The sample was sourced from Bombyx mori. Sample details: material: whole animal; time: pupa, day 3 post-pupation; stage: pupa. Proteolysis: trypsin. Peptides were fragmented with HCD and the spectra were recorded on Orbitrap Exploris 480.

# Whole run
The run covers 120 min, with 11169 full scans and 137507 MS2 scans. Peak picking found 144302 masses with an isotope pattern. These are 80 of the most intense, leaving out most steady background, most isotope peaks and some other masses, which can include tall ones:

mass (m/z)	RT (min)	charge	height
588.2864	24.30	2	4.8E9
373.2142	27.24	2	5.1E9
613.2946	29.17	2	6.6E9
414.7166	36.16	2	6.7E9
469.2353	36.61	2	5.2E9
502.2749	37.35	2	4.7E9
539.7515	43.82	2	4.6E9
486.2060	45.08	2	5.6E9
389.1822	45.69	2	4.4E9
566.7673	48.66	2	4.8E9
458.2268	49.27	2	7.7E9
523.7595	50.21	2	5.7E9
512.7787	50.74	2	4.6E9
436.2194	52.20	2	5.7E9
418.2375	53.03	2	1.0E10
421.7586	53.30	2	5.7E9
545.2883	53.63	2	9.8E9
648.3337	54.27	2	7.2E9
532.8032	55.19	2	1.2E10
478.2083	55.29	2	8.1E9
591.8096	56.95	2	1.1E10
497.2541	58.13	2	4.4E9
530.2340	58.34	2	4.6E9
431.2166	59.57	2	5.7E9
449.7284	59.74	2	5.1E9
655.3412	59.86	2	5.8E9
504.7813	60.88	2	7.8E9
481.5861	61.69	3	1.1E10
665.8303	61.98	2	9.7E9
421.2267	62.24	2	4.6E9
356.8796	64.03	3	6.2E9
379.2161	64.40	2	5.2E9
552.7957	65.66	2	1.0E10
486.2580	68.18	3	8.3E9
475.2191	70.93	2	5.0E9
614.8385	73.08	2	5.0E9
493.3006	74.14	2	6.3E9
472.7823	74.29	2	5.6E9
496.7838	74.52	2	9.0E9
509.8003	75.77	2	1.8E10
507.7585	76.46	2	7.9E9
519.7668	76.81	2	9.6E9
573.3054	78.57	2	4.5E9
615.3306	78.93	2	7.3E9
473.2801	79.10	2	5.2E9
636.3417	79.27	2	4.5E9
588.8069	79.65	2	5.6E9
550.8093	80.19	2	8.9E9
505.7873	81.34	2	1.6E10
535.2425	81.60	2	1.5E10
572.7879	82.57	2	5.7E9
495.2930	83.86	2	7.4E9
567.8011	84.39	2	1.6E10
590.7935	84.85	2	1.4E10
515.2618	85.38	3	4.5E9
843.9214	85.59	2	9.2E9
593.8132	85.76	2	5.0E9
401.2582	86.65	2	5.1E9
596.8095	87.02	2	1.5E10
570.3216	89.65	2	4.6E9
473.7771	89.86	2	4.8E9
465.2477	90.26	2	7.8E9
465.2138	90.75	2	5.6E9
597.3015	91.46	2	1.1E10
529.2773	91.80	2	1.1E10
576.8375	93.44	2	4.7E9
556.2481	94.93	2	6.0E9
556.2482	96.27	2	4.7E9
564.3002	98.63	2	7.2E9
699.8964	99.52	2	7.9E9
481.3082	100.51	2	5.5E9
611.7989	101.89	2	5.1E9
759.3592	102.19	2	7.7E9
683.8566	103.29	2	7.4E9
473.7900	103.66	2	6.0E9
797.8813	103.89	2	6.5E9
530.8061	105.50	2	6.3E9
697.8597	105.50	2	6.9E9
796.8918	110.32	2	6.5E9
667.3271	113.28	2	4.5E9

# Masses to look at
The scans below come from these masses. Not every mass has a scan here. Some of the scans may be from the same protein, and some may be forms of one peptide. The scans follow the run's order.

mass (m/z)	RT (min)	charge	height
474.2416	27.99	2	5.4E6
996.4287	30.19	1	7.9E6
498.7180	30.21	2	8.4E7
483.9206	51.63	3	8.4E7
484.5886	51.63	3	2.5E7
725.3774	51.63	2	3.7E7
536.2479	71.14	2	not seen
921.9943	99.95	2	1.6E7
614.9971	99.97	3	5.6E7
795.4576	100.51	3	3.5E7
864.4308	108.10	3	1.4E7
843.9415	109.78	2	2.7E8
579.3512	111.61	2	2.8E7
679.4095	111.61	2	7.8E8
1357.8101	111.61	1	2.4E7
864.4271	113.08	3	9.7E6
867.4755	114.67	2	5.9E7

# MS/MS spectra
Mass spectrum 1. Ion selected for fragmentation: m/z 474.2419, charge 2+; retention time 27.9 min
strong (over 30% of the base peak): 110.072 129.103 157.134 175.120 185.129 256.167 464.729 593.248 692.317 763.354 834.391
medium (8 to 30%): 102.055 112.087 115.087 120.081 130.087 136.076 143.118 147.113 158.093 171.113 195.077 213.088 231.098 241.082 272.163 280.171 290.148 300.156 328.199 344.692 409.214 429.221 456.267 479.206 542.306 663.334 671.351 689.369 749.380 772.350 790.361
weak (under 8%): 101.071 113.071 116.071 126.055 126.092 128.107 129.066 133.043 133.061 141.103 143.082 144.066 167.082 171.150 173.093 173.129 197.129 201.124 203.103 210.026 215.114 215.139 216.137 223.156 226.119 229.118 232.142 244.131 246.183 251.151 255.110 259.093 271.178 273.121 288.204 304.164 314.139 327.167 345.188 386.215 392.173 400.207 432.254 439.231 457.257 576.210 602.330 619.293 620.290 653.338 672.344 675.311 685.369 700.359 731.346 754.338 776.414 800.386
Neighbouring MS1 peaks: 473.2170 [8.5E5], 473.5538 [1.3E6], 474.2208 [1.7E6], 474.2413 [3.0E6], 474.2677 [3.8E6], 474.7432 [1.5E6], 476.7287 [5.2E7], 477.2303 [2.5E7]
What each peak is: immonium R-17 at 112.09 | AA-28 internal at 115.09 | immonium C(cam) at 133.04 | AA internal at 143.08 | AV-28 internal at 143.12 | a2 at 157.13 | y1-17 at 158.09 | AV internal at 171.11 | y1 at 175.12 | b2 at 185.13 | y2-17 at 215.11 | y4-18(2+) at 231.10 | y2 at 232.14 | b3 at 256.17 | y3 at 392.17 | y4 at 479.21 | y5 at 593.25 | y6 at 692.32 | y7 at 763.35 | y8 at 834.39
Likeliest peptide: IAAVNSC[+57.0215]GR
Posterior probability: 99%
From: Fibronectin type-III domain-containing protein (A0A8R2AMD7)

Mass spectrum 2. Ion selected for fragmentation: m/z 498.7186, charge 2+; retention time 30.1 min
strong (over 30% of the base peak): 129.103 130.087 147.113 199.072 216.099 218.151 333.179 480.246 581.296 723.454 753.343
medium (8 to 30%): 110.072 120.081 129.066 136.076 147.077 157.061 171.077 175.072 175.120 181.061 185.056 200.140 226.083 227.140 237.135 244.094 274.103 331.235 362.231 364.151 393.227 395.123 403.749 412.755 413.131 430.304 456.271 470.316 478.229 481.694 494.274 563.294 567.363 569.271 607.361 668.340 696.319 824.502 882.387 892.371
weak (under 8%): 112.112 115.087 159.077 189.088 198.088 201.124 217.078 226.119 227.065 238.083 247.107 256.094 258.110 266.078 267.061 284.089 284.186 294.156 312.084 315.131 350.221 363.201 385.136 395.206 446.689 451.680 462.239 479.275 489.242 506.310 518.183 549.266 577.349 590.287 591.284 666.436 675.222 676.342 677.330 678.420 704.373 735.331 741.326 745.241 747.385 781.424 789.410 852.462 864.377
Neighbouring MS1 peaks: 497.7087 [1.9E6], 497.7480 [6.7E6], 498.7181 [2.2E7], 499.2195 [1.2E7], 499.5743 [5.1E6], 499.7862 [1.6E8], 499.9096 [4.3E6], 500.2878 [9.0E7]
What each peak is: immonium F at 120.08 | y1-18 at 129.10 | y1-17 at 130.09 | y1 at 147.11 | y2-18 at 200.14 | y2-17 at 201.12 | a2 at 216.10 | y2 at 218.15 | b2-18 at 226.08 | b2-17 at 227.07 | b2 at 244.09 | GDT-18 internal at 256.09 | GDT internal at 274.10 | b3-17 at 284.09 | y3 at 333.18 | DTF internal at 364.15 | y4-18 at 462.24 | y4 at 480.25 | y5 at 581.30 | y6 at 696.32 | y7-18 at 735.33 | y7 at 753.34 | y8-18 at 864.38 | y8 at 882.39
Likeliest peptide: NEGDTFDAK
Posterior probability: 99%
From: alpha-glucosidase (BmMal1, H9J0L9)
Probably co-isolated: DRVVYGGNSADSTR (3+), giving y1 at 175.12 | y3 at 363.20 | y4 at 478.23 | y5 at 549.27 | b7 at 747.39

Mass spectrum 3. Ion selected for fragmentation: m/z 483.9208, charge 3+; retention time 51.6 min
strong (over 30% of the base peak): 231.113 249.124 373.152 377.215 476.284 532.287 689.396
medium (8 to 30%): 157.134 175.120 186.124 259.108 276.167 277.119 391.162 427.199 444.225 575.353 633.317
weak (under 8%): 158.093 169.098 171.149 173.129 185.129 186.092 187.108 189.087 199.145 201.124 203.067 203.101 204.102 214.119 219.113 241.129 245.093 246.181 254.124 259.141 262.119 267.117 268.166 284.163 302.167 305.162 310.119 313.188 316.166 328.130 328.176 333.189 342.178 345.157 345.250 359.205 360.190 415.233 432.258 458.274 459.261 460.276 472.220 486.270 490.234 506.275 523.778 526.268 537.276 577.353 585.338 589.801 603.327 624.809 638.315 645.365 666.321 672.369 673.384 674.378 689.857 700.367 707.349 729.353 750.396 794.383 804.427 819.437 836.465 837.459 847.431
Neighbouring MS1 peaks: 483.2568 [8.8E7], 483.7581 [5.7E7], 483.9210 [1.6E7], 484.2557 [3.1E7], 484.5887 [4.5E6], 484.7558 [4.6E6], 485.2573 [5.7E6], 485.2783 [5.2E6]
What each peak is: a2 at 157.13 | y1-17 at 158.09 | y1 at 175.12 | b2 at 185.13 | y2-17 at 305.16 | y8-17(2+) at 523.78 | y8(2+) at 532.29 | y4 at 537.28 | y9(2+) at 589.80 | y10-17(2+) at 624.81 | y10(2+) at 633.32 | b11(2+) at 638.32 | y5 at 666.32 | y11(2+) at 689.86 | y6 at 794.38
Likeliest peptide: ALSDLRQENTFR
Posterior probability: 99%
From: alpha-glucosidase (BmMal1, H9J0L9)

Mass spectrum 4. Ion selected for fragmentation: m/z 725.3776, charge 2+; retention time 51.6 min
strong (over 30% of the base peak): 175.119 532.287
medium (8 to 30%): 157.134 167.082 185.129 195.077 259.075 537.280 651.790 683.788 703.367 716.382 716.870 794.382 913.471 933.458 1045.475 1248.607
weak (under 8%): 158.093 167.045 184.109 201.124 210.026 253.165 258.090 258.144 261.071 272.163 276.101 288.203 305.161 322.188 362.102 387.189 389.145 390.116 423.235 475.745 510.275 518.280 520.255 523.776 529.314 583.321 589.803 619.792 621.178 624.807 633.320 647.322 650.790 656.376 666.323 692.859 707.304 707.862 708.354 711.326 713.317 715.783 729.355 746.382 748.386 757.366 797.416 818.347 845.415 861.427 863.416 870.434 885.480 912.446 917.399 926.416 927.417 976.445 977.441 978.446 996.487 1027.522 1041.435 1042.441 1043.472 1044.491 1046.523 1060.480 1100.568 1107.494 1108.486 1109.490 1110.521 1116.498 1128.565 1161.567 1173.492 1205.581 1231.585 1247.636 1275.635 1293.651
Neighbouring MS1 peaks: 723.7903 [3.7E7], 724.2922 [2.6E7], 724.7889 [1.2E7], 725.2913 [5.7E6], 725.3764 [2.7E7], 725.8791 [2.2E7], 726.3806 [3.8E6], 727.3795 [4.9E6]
Same neutral mass as scan 3, in a different charge state and at about the same time. The peaks in common include scan 3's b2, y1, y4, y5, y6, y8(2+), y9(2+) and y10(2+).
What each peak is: a2 at 157.13 | y1-17 at 158.09 | y1 at 175.12 | b2 at 185.13 | LS internal at 201.12 | b3 at 272.16 | y2-17 at 305.16 | y2 at 322.19 | b4 at 387.19 | y3 at 423.24 | y7(2+) at 475.75 | y4-17 at 520.26 | y8-17(2+) at 523.78 | y8(2+) at 532.29 | y4 at 537.28 | y9(2+) at 589.80 | y10-17(2+) at 624.81 | y10(2+) at 633.32 | b6 at 656.38 | y5 at 666.32 | precursor-17(2+) at 716.87 | y6 at 794.38 | a8 at 885.48 | b8 at 913.47 | y7-17 at 933.46 | b9 at 1027.52 | a10 at 1100.57 | b10 at 1128.57 | y9-17 at 1161.57 | a11 at 1247.64 | y10-17 at 1248.61 | b11 at 1275.64
Likeliest peptide: ALSDLRQENTFR
Posterior probability: 99%
From: alpha-glucosidase (BmMal1, H9J0L9)

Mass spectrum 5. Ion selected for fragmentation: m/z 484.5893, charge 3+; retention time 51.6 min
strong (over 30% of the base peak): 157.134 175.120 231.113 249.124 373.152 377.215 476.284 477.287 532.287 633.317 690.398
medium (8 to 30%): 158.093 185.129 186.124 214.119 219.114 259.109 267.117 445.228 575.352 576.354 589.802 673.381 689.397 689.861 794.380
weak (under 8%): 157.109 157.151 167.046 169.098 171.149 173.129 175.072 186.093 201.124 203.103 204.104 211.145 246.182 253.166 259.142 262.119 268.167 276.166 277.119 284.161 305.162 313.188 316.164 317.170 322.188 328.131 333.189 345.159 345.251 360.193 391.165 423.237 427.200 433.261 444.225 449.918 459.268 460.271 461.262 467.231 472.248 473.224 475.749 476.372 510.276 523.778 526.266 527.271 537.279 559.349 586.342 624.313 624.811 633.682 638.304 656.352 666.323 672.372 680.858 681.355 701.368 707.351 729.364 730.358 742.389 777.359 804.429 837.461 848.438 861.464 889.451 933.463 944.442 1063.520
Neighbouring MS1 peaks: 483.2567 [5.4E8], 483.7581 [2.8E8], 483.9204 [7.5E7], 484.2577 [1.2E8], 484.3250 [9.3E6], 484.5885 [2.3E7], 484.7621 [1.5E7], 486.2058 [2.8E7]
What each peak is: y1-18 at 157.11 | a2 at 157.13 | y1-17 at 158.09 | y1 at 175.12 | b2 at 185.13 | y2-17 at 305.16 | y2 at 322.19 | y3 at 423.24 | y7-17(2+) at 467.23 | y7(2+) at 475.75 | y8-17(2+) at 523.78 | y8(2+) at 532.29 | y4 at 537.28 | y9(2+) at 589.80 | y10-18(2+) at 624.31 | y10-18(2+) isotope at 624.81 | y10(2+) at 633.32 | y5 at 666.32 | y11-18(2+) at 680.86 | y11-18(2+) isotope at 681.36 | y11(2+) at 689.86 | y6-17 at 777.36 | y6 at 794.38 | y7-17 at 933.46
Likeliest peptide: ALSDLRQENTFR isolated at M+2
Posterior probability: 99%
From: alpha-glucosidase (BmMal1, H9J0L9)

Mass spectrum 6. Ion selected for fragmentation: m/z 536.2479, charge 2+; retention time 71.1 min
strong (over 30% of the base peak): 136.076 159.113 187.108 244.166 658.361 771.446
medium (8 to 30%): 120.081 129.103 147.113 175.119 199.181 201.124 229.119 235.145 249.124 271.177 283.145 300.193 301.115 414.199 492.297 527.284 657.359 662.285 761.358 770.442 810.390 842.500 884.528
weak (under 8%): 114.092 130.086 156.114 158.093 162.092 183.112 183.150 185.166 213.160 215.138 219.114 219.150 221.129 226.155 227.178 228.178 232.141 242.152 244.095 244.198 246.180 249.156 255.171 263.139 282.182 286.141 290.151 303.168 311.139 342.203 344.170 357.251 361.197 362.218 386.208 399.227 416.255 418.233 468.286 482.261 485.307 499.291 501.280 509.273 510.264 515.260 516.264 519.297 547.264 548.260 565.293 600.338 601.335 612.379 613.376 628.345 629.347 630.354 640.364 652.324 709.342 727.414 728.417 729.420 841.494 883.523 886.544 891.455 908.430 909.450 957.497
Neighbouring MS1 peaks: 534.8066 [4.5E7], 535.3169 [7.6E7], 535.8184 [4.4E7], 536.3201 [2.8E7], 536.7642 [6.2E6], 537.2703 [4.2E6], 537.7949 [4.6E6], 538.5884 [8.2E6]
What each peak is: immonium F at 120.08 | immonium Y at 136.08 | y1-17 at 158.09 | y1 at 175.12 | a2 at 283.15 | b2 at 311.14 | y2-17 at 344.17 | y2 at 361.20 | y4 at 547.26 | y5 at 662.29 | y6 at 761.36 | y7 at 908.43
Likeliest peptide: YFVDGEWR
Posterior probability: 99%
From: 5'-AMP-activated protein kinase subunit beta-1 (100126177, A0A8R2HN34)
Probably co-isolated: VEIVLPNER (2+), giving b2 at 229.12 | b3 at 342.20 | y4 at 515.26 | y5 at 628.35 | y6 at 727.41

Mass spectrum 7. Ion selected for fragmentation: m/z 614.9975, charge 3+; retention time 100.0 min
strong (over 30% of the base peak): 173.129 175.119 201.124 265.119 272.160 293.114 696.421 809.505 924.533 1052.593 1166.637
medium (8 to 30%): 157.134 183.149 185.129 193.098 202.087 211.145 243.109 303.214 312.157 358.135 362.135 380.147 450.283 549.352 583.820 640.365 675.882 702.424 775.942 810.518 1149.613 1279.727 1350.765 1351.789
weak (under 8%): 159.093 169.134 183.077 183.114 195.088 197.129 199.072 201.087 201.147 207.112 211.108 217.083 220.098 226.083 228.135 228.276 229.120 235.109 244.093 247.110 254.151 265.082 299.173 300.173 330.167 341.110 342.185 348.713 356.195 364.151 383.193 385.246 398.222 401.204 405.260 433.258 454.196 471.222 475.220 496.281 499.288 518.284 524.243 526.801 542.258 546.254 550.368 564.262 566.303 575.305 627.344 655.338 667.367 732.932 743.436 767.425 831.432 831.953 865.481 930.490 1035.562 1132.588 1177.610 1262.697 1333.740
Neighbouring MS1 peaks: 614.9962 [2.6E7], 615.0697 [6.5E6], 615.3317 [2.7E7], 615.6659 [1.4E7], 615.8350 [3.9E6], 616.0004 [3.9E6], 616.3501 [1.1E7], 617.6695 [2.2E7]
What each peak is: LA-28 internal at 157.13 | SL-28 internal at 173.13 | y1 at 175.12 | SL-18 internal at 183.11 | LA internal at 185.13 | ES-18 internal at 199.07 | SL internal at 201.12 | ES internal at 217.08 | LN internal at 228.14 | DI internal at 229.12 | NQ internal at 243.11 | QD internal at 244.09 | SLA-18 internal at 254.15 | a2 at 265.12 | SLA internal at 272.16 | b2 at 293.11 | ALN internal at 299.17 | y2 at 303.21 | ESL-18 internal at 312.16 | ESL internal at 330.17 | y5(2+) at 348.71 | LNQ internal at 356.20 | NQD internal at 358.14 | b3-18 at 362.14 | b3 at 380.15 | SLAL internal at 385.25 | ESLA internal at 401.20 | y6(2+) at 405.26 | y3-17 at 433.26 | y3 at 450.28 | LNQD internal at 471.22 | b4-18 at 475.22 | y8-17(2+) at 518.28 | y8(2+) at 526.80 | b5-18 at 546.25 | y4 at 549.35 | b5 at 564.26 | y9-17(2+) at 575.31 | y9(2+) at 583.82 | y10(2+) at 640.37 | y11-17(2+) at 667.37 | y11(2+) at 675.88 | y5 at 696.42 | y13-17(2+) at 767.43 | y13(2+) at 775.94 | y6 at 809.51 | y14-17(2+) at 831.95 | y7 at 924.53 | y8-17 at 1035.56 | y8 at 1052.59 | y9-17 at 1149.61 | y9 at 1166.64 | y10-17 at 1262.70 | y10 at 1279.73 | y11-17 at 1333.74 | y11 at 1350.77
Likeliest peptide: YESLALNQDIFVFKR
Posterior probability: 99%
From: alpha-glucosidase (BmMal1, H9J0L9)

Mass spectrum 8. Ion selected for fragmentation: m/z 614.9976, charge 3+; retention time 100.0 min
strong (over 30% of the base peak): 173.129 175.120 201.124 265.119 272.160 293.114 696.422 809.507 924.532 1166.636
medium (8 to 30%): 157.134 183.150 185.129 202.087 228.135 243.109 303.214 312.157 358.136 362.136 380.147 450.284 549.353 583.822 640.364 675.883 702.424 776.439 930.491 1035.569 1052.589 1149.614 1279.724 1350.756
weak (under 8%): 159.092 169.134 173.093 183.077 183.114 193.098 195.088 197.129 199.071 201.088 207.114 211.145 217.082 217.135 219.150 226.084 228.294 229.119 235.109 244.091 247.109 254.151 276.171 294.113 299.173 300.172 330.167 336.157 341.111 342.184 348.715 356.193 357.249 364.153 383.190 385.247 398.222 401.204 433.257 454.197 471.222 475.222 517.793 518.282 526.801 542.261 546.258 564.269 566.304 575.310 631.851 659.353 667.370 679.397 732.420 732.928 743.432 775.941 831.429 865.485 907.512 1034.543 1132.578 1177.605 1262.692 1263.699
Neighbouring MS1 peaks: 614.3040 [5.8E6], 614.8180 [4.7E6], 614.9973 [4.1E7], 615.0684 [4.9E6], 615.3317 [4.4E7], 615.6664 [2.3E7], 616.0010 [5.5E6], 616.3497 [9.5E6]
The same precursor as scan 7 and at about the same time. Shared peaks include that scan's y8(2+), y9, y9(2+), y10, y10(2+), y11, y11(2+) and y13(2+).
What each peak is: LA-28 internal at 157.13 | SL-28 internal at 173.13 | y1 at 175.12 | SL-18 internal at 183.11 | LA internal at 185.13 | ES-18 internal at 199.07 | SL internal at 201.12 | ES internal at 217.08 | y3-17(2+) at 217.14 | LN internal at 228.14 | DI internal at 229.12 | NQ internal at 243.11 | SLA-18 internal at 254.15 | a2 at 265.12 | SLA internal at 272.16 | FK internal at 276.17 | b2 at 293.11 | ALN internal at 299.17 | y2 at 303.21 | ESL-18 internal at 312.16 | ESL internal at 330.17 | y5(2+) at 348.72 | LNQ internal at 356.19 | NQD internal at 358.14 | b3-18 at 362.14 | b3 at 380.15 | SLAL internal at 385.25 | ESLA internal at 401.20 | y3-17 at 433.26 | y3 at 450.28 | LNQD internal at 471.22 | b4-18 at 475.22 | y8-18(2+) at 517.79 | y8-17(2+) at 518.28 | y8(2+) at 526.80 | b5-18 at 546.26 | y4 at 549.35 | b5 at 564.27 | y9-17(2+) at 575.31 | y9(2+) at 583.82 | y10-17(2+) at 631.85 | y10(2+) at 640.36 | y11-17(2+) at 667.37 | y11(2+) at 675.88 | y5-17 at 679.40 | y5 at 696.42 | y12(2+) at 732.42 | y12(2+) isotope at 732.93 | y13(2+) at 775.94 | y13(2+) isotope at 776.44 | y6 at 809.51 | y7-17 at 907.51 | y7 at 924.53 | y8-17 at 1035.57 | y8 at 1052.59 | y9-17 at 1149.61 | y9 at 1166.64 | y10-17 at 1262.69 | y10-17 isotope at 1263.70 | y10 at 1279.72 | y11 at 1350.76
Likeliest peptide: YESLALNQDIFVFKR
Posterior probability: 99%
From: alpha-glucosidase (BmMal1, H9J0L9)

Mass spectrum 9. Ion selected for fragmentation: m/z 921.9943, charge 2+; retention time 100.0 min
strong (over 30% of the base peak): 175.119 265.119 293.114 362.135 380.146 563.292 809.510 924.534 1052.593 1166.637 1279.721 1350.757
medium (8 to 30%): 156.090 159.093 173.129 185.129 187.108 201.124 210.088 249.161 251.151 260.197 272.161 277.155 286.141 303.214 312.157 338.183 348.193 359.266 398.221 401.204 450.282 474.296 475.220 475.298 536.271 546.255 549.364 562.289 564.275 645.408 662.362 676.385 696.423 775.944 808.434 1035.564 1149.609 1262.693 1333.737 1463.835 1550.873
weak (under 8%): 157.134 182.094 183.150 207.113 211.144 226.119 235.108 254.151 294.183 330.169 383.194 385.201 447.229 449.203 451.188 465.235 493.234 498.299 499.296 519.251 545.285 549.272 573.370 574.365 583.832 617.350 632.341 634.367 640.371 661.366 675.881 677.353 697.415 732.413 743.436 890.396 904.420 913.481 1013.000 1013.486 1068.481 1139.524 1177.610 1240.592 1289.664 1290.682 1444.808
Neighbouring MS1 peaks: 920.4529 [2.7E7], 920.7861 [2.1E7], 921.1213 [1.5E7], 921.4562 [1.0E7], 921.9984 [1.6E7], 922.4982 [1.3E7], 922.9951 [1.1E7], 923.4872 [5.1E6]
Same neutral mass as scan 8, at another charge and at about the same time. Shared peaks include that scan's y7, y8, y9, y10, y10(2+), y11, y11(2+) and y13(2+).
What each peak is: LA-28 internal at 157.13 | SL-28 internal at 173.13 | y1 at 175.12 | LA internal at 185.13 | SL internal at 201.12 | SLA-18 internal at 254.15 | a2 at 265.12 | SLA internal at 272.16 | b2 at 293.11 | y2 at 303.21 | ESL-18 internal at 312.16 | ESL internal at 330.17 | b3-18 at 362.14 | b3 at 380.15 | ESLA internal at 401.20 | y3 at 450.28 | a4 at 465.24 | b4-18 at 475.22 | b4 at 493.23 | b5-18 at 546.26 | y10(2+) at 640.37 | y11(2+) at 675.88 | y11(2+) isotope at 676.39 | b6 at 677.35 | y5 at 696.42 | y13(2+) at 775.94 | y6 at 809.51 | precursor-17(2+) at 913.48 | y7 at 924.53 | y8-17 at 1035.56 | y8 at 1052.59 | y9-17 at 1149.61 | y9 at 1166.64 | y10-17 at 1262.69 | y10 at 1279.72 | y11-17 at 1333.74 | y11 at 1350.76 | y12 at 1463.84 | y13 at 1550.87
Likeliest peptide: YESLALNQDIFVFKR
Posterior probability: 99%
From: alpha-glucosidase (BmMal1, H9J0L9)

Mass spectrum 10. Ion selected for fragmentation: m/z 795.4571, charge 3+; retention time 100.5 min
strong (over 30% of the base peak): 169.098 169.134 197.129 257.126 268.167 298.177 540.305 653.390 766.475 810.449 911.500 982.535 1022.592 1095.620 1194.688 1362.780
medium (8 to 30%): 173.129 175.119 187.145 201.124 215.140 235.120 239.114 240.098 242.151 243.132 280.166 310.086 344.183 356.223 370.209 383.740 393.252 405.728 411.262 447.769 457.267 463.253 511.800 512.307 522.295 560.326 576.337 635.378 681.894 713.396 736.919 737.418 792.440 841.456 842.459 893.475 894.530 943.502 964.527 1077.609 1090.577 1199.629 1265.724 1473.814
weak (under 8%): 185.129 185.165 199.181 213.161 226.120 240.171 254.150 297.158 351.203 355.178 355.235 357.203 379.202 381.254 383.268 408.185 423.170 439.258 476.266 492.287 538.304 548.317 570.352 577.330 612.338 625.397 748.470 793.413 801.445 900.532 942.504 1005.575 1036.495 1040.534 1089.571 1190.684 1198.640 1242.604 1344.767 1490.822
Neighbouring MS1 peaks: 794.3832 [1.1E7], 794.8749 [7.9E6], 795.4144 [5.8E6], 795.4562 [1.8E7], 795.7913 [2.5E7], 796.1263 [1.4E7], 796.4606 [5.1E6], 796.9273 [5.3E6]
What each peak is: none
Likeliest peptide: no peptide assigned

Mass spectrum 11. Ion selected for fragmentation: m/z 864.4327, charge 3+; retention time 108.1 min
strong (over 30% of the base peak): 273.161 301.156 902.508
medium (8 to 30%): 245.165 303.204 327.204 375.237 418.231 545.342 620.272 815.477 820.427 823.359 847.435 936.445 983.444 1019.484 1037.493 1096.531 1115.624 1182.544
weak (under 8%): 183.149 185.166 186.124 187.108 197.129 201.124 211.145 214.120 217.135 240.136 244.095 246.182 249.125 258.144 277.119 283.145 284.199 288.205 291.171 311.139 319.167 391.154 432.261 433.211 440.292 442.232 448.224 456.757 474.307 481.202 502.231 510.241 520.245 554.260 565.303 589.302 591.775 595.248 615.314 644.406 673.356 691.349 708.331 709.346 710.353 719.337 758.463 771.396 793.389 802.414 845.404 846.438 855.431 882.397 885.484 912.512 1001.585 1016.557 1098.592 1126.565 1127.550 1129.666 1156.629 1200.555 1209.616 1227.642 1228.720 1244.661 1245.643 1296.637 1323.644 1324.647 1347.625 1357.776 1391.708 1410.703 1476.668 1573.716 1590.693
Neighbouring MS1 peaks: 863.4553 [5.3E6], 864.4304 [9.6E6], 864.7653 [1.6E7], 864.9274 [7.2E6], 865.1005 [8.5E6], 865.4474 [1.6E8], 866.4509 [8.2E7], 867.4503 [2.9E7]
What each peak is: a2 at 187.11 | AVS-18 internal at 240.14 | AVS internal at 258.14 | y2 at 288.21 | y3 at 375.24 | y4 at 474.31 | b4 at 481.20 | b9-18(2+) at 510.24 | y5 at 545.34 | b10-18(2+) at 591.78 | b5 at 595.25 | y6 at 644.41 | b6 at 708.33 | y7 at 758.46 | y8 at 815.48 | b7 at 823.36 | b14(2+) at 845.40 | y9-17 at 885.48 | y9 at 902.51 | b8 at 936.45 | y10 at 1001.59 | b9-18 at 1019.48 | b9 at 1037.49 | y11-17 at 1098.59 | y11 at 1115.62 | b10-18 at 1182.54 | b10 at 1200.56 | y12-17 at 1227.64 | y12 at 1244.66 | b11 at 1347.63 | y13 at 1391.71 | b12 at 1476.67 | b13 at 1590.69
Likeliest peptide: DVEHNIDLTYFENVSGNVAVSIR
Posterior probability: 99%
From: alpha-glucosidase (BmMal1, H9J0L9)

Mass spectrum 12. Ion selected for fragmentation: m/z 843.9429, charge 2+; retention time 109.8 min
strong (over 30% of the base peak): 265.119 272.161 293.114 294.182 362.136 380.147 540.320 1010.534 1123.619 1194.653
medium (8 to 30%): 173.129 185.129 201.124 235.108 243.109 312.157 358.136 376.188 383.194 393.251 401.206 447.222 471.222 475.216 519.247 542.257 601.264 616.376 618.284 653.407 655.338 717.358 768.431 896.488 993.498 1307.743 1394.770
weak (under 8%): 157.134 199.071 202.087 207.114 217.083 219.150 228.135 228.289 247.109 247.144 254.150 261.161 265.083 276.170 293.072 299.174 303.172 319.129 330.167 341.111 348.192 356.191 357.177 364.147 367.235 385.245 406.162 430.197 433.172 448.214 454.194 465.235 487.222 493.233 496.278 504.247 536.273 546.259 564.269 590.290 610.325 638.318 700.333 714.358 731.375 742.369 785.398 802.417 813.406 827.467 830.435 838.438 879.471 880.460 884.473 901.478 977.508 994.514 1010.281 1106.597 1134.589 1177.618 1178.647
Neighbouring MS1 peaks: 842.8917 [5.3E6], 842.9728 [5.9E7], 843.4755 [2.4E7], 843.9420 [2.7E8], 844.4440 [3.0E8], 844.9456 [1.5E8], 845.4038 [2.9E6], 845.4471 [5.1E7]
Compared with scan 7, the neutral mass is about 156.10 Da lighter. Recurring here: that scan's b2, b3 and b5. Shifted by that mass: that scan's y3 to 294.18 (y2 here), y4 to 393.25 (y3 here), y5 to 540.32 (y4 here), y6 to 653.41 (y5 here), y7 to 768.43 (y6 here).
What each peak is: LA-28 internal at 157.13 | SL-28 internal at 173.13 | LA internal at 185.13 | ES-18 internal at 199.07 | SL internal at 201.12 | ES internal at 217.08 | FV-28 internal at 219.15 | LN internal at 228.14 | NQ internal at 243.11 | FV internal at 247.14 | SLA-18 internal at 254.15 | IF internal at 261.16 | a2 at 265.12 | SLA internal at 272.16 | y2-18 at 276.17 | b2 at 293.11 | y2 at 294.18 | ALN internal at 299.17 | ESL-18 internal at 312.16 | ESL internal at 330.17 | LNQ internal at 356.19 | QDI internal at 357.18 | NQD internal at 358.14 | b3-18 at 362.14 | DIF internal at 376.19 | b3 at 380.15 | SLAL internal at 385.25 | y3 at 393.25 | ESLA internal at 401.21 | a4 at 465.24 | LNQD internal at 471.22 | b4-18 at 475.22 | b4 at 493.23 | QDIF internal at 504.25 | a5 at 536.27 | y4 at 540.32 | b5-18 at 546.26 | b5 at 564.27 | y5 at 653.41 | y6 at 768.43 | y7-17 at 879.47 | y7 at 896.49 | y8-17 at 993.50 | y8 at 1010.53 | y9-17 at 1106.60 | y9 at 1123.62 | y10 at 1194.65 | y11 at 1307.74 | y12 at 1394.77
Likeliest peptide: YESLALNQDIFVFK
Posterior probability: 99%
From: alpha-glucosidase (BmMal1, H9J0L9)

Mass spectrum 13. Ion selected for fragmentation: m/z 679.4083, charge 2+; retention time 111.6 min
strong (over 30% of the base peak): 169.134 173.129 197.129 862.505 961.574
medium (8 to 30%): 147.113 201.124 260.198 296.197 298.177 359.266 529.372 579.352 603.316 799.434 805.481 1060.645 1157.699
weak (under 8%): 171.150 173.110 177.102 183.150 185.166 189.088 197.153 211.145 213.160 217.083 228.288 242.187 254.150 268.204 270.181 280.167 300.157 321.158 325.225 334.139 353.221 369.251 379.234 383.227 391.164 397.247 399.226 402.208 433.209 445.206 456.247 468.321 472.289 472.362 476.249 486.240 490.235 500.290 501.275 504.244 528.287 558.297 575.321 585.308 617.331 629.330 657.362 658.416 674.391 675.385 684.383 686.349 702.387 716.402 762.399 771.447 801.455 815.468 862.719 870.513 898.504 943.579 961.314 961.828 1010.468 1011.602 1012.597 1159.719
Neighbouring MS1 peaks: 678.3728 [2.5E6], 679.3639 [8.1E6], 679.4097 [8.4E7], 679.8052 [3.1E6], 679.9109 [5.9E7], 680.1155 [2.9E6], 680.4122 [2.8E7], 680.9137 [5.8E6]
What each peak is: y1 at 147.11 | PV-28 internal at 169.13 | a2 at 173.13 | LP-28 internal at 183.15 | LV-28 internal at 185.17 | PV internal at 197.13 | b2 at 201.12 | LP internal at 211.15 | LV internal at 213.16 | y2-18 at 242.19 | y2 at 260.20 | a3 at 270.18 | b3-18 at 280.17 | PVV internal at 296.20 | b3 at 298.18 | EGL internal at 300.16 | GFE internal at 334.14 | PVVG internal at 353.22 | y3 at 359.27 | a4 at 369.25 | b4-18 at 379.23 | GFEG internal at 391.16 | b4 at 397.25 | EGLV internal at 399.23 | VGFE internal at 433.21 | y9-18(2+) at 472.29 | PVVGF internal at 500.29 | y5 at 529.37 | y11(2+) at 579.35 | PVVGFE internal at 629.33 | y6 at 658.42 | y7 at 805.48 | y8 at 862.51 | y9 at 961.57 | y10 at 1060.65 | y11 at 1157.70
Likeliest peptide: SLPVVGFEGLVLK
Posterior probability: 99%
From: alpha-glucosidase (BmMal1, H9J0L9)

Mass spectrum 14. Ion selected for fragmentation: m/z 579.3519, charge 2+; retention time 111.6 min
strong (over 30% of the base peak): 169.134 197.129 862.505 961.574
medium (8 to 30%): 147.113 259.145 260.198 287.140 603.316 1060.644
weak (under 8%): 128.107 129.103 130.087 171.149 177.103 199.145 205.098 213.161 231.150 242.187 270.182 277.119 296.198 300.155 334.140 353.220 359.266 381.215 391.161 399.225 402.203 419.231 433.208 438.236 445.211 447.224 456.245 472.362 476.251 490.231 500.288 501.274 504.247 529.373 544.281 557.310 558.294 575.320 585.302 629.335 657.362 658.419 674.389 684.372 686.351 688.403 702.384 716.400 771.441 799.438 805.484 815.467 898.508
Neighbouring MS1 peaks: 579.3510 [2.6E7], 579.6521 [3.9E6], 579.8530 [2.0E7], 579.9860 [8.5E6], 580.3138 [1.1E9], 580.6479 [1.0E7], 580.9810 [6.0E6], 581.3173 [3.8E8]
Against scan 13, this peptide measures about 200.11 Da lighter. The two peak together, so the shorter may have broken off the longer in the ion source. The peaks in common include that scan's y2, y3, y5, y6, y7, y8, y9 and y10. Moved by the same mass: that scan's b4 to 197.13 (b2 here).
What each peak is: y1-18 at 129.10 | y1-17 at 130.09 | y1 at 147.11 | a2 at 169.13 | VV-28 internal at 171.15 | GF-28 internal at 177.10 | b2 at 197.13 | VV internal at 199.15 | GF internal at 205.10 | LV internal at 213.16 | y2-18 at 242.19 | y2 at 260.20 | GLV internal at 270.18 | FE internal at 277.12 | b3 at 296.20 | EGL internal at 300.16 | GFE internal at 334.14 | b4 at 353.22 | y3 at 359.27 | GFEG internal at 391.16 | EGLV internal at 399.23 | VGFE internal at 433.21 | FEGL internal at 447.22 | b5 at 500.29 | y5 at 529.37 | b6 at 629.34 | y6 at 658.42 | b7 at 686.35 | a8 at 771.44 | b8 at 799.44 | y7 at 805.48 | y8 at 862.51 | b9 at 898.51 | y9 at 961.57 | y10 at 1060.64
Likeliest peptide: PVVGFEGLVLK
Posterior probability: 99%
From: alpha-glucosidase (BmMal1, H9J0L9)

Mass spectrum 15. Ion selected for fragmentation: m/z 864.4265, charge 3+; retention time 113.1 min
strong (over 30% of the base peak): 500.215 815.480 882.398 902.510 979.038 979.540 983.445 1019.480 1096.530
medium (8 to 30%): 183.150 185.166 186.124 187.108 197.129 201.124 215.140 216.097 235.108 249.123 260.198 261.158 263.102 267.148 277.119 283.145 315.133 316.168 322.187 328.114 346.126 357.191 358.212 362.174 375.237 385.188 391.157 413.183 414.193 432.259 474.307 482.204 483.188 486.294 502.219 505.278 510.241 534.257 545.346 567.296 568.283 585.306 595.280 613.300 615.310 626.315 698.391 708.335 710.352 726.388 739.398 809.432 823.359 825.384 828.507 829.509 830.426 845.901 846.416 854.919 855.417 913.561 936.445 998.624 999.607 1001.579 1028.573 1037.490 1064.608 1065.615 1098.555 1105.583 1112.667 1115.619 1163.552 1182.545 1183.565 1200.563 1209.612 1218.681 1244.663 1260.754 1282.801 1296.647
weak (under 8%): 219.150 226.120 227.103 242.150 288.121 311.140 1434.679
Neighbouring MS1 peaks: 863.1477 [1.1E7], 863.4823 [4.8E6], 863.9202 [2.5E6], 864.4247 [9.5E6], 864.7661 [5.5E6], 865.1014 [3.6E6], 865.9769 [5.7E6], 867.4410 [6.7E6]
Same precursor as scan 11, but 5 min later. Recurring here: that scan's y3, y4, y5, y8, y9, y10, y11 and y12.
What each peak is: a2 at 187.11 | y3-17 at 358.21 | y3 at 375.24 | y4 at 474.31 | b9-18(2+) at 510.24 | y5 at 545.35 | b6 at 708.34 | y8 at 815.48 | b7 at 823.36 | y9 at 902.51 | b8 at 936.45 | y10 at 1001.58 | b9-18 at 1019.48 | b9 at 1037.49 | y11 at 1115.62 | b10-18 at 1182.55 | b10 at 1200.56 | y12 at 1244.66
Likeliest peptide: DVEHNIDLTYFENVSGNVAVSIR
Posterior probability: 90%
From: alpha-glucosidase (BmMal1, H9J0L9)
Probably co-isolated: ATDFVVPGAGTLEIIFKPESGEAIK (3+), giving y2 at 260.20 | b3 at 288.12 | b5 at 534.26 | y8 at 830.43 | y11 at 1218.68

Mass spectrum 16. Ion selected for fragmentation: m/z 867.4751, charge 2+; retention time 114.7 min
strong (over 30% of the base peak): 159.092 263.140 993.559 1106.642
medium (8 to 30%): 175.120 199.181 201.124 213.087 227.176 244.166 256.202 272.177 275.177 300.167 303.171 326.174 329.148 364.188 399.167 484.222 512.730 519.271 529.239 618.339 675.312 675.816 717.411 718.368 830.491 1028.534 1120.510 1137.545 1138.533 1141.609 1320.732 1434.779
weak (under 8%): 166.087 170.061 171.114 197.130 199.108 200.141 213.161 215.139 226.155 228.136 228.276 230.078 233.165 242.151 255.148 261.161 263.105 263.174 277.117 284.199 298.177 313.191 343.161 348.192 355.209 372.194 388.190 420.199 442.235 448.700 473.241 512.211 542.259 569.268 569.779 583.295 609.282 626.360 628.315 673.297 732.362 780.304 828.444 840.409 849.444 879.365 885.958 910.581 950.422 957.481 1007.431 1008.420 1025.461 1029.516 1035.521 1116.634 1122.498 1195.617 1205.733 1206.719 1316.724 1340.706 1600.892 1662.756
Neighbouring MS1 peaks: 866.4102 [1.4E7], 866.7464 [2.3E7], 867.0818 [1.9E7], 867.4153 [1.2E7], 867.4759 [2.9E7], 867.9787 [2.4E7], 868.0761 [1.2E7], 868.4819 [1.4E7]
What each peak is: immonium W at 159.09 | y1 at 175.12 | a2 at 272.18 | b2 at 300.17 | NDV internal at 329.15 | LND internal at 343.16 | y3 at 420.20 | b4-17 at 512.21 | y4 at 519.27 | b4 at 529.24 | y5 at 618.34 | b5 at 628.32 | y6 at 717.41 | y7 at 830.49 | y8 at 993.56 | y9 at 1106.64 | y11 at 1320.73 | y12 at 1434.78
Likeliest peptide: WLNDVIYLVVVNMR
Posterior probability: 99%
From: alpha-glucosidase (BmMal1, H9J0L9)

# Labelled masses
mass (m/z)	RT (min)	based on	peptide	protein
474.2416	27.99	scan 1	IAAVNSC[+57.0215]GR	Fibronectin type-III domain-containing protein (A0A8R2AMD7)
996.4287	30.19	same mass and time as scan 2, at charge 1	NEGDTFDAK	BmMal1
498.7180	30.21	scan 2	NEGDTFDAK	BmMal1
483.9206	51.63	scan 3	ALSDLRQENTFR	BmMal1
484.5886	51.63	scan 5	ALSDLRQENTFR isolated at M+2	BmMal1
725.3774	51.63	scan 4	ALSDLRQENTFR	BmMal1
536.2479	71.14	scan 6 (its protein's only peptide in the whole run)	YFVDGEWR	5'-AMP-activated protein kinase subunit beta-1 (A0A8R2HN34) (rests on one peptide)
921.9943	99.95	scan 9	YESLALNQDIFVFKR	BmMal1
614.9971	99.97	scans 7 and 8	YESLALNQDIFVFKR	BmMal1
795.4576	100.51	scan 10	unknown	-
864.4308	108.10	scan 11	DVEHNIDLTYFENVSGNVAVSIR	BmMal1
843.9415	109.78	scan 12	YESLALNQDIFVFK	BmMal1
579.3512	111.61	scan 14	PVVGFEGLVLK	BmMal1
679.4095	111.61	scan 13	SLPVVGFEGLVLK	BmMal1
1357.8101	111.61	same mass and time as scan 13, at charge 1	SLPVVGFEGLVLK	BmMal1
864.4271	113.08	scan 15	DVEHNIDLTYFENVSGNVAVSIR	BmMal1
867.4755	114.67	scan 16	WLNDVIYLVVVNMR	BmMal1

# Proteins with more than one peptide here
- Scans 2, 3, 4, 5, 7, 8, 9, 11, 12, 13, 14, 15 and 16: 8 peptides of alpha-glucosidase (BmMal1, H9J0L9). These scans cover residues 483-494, 498-549 and 556-577 of its 579 residues.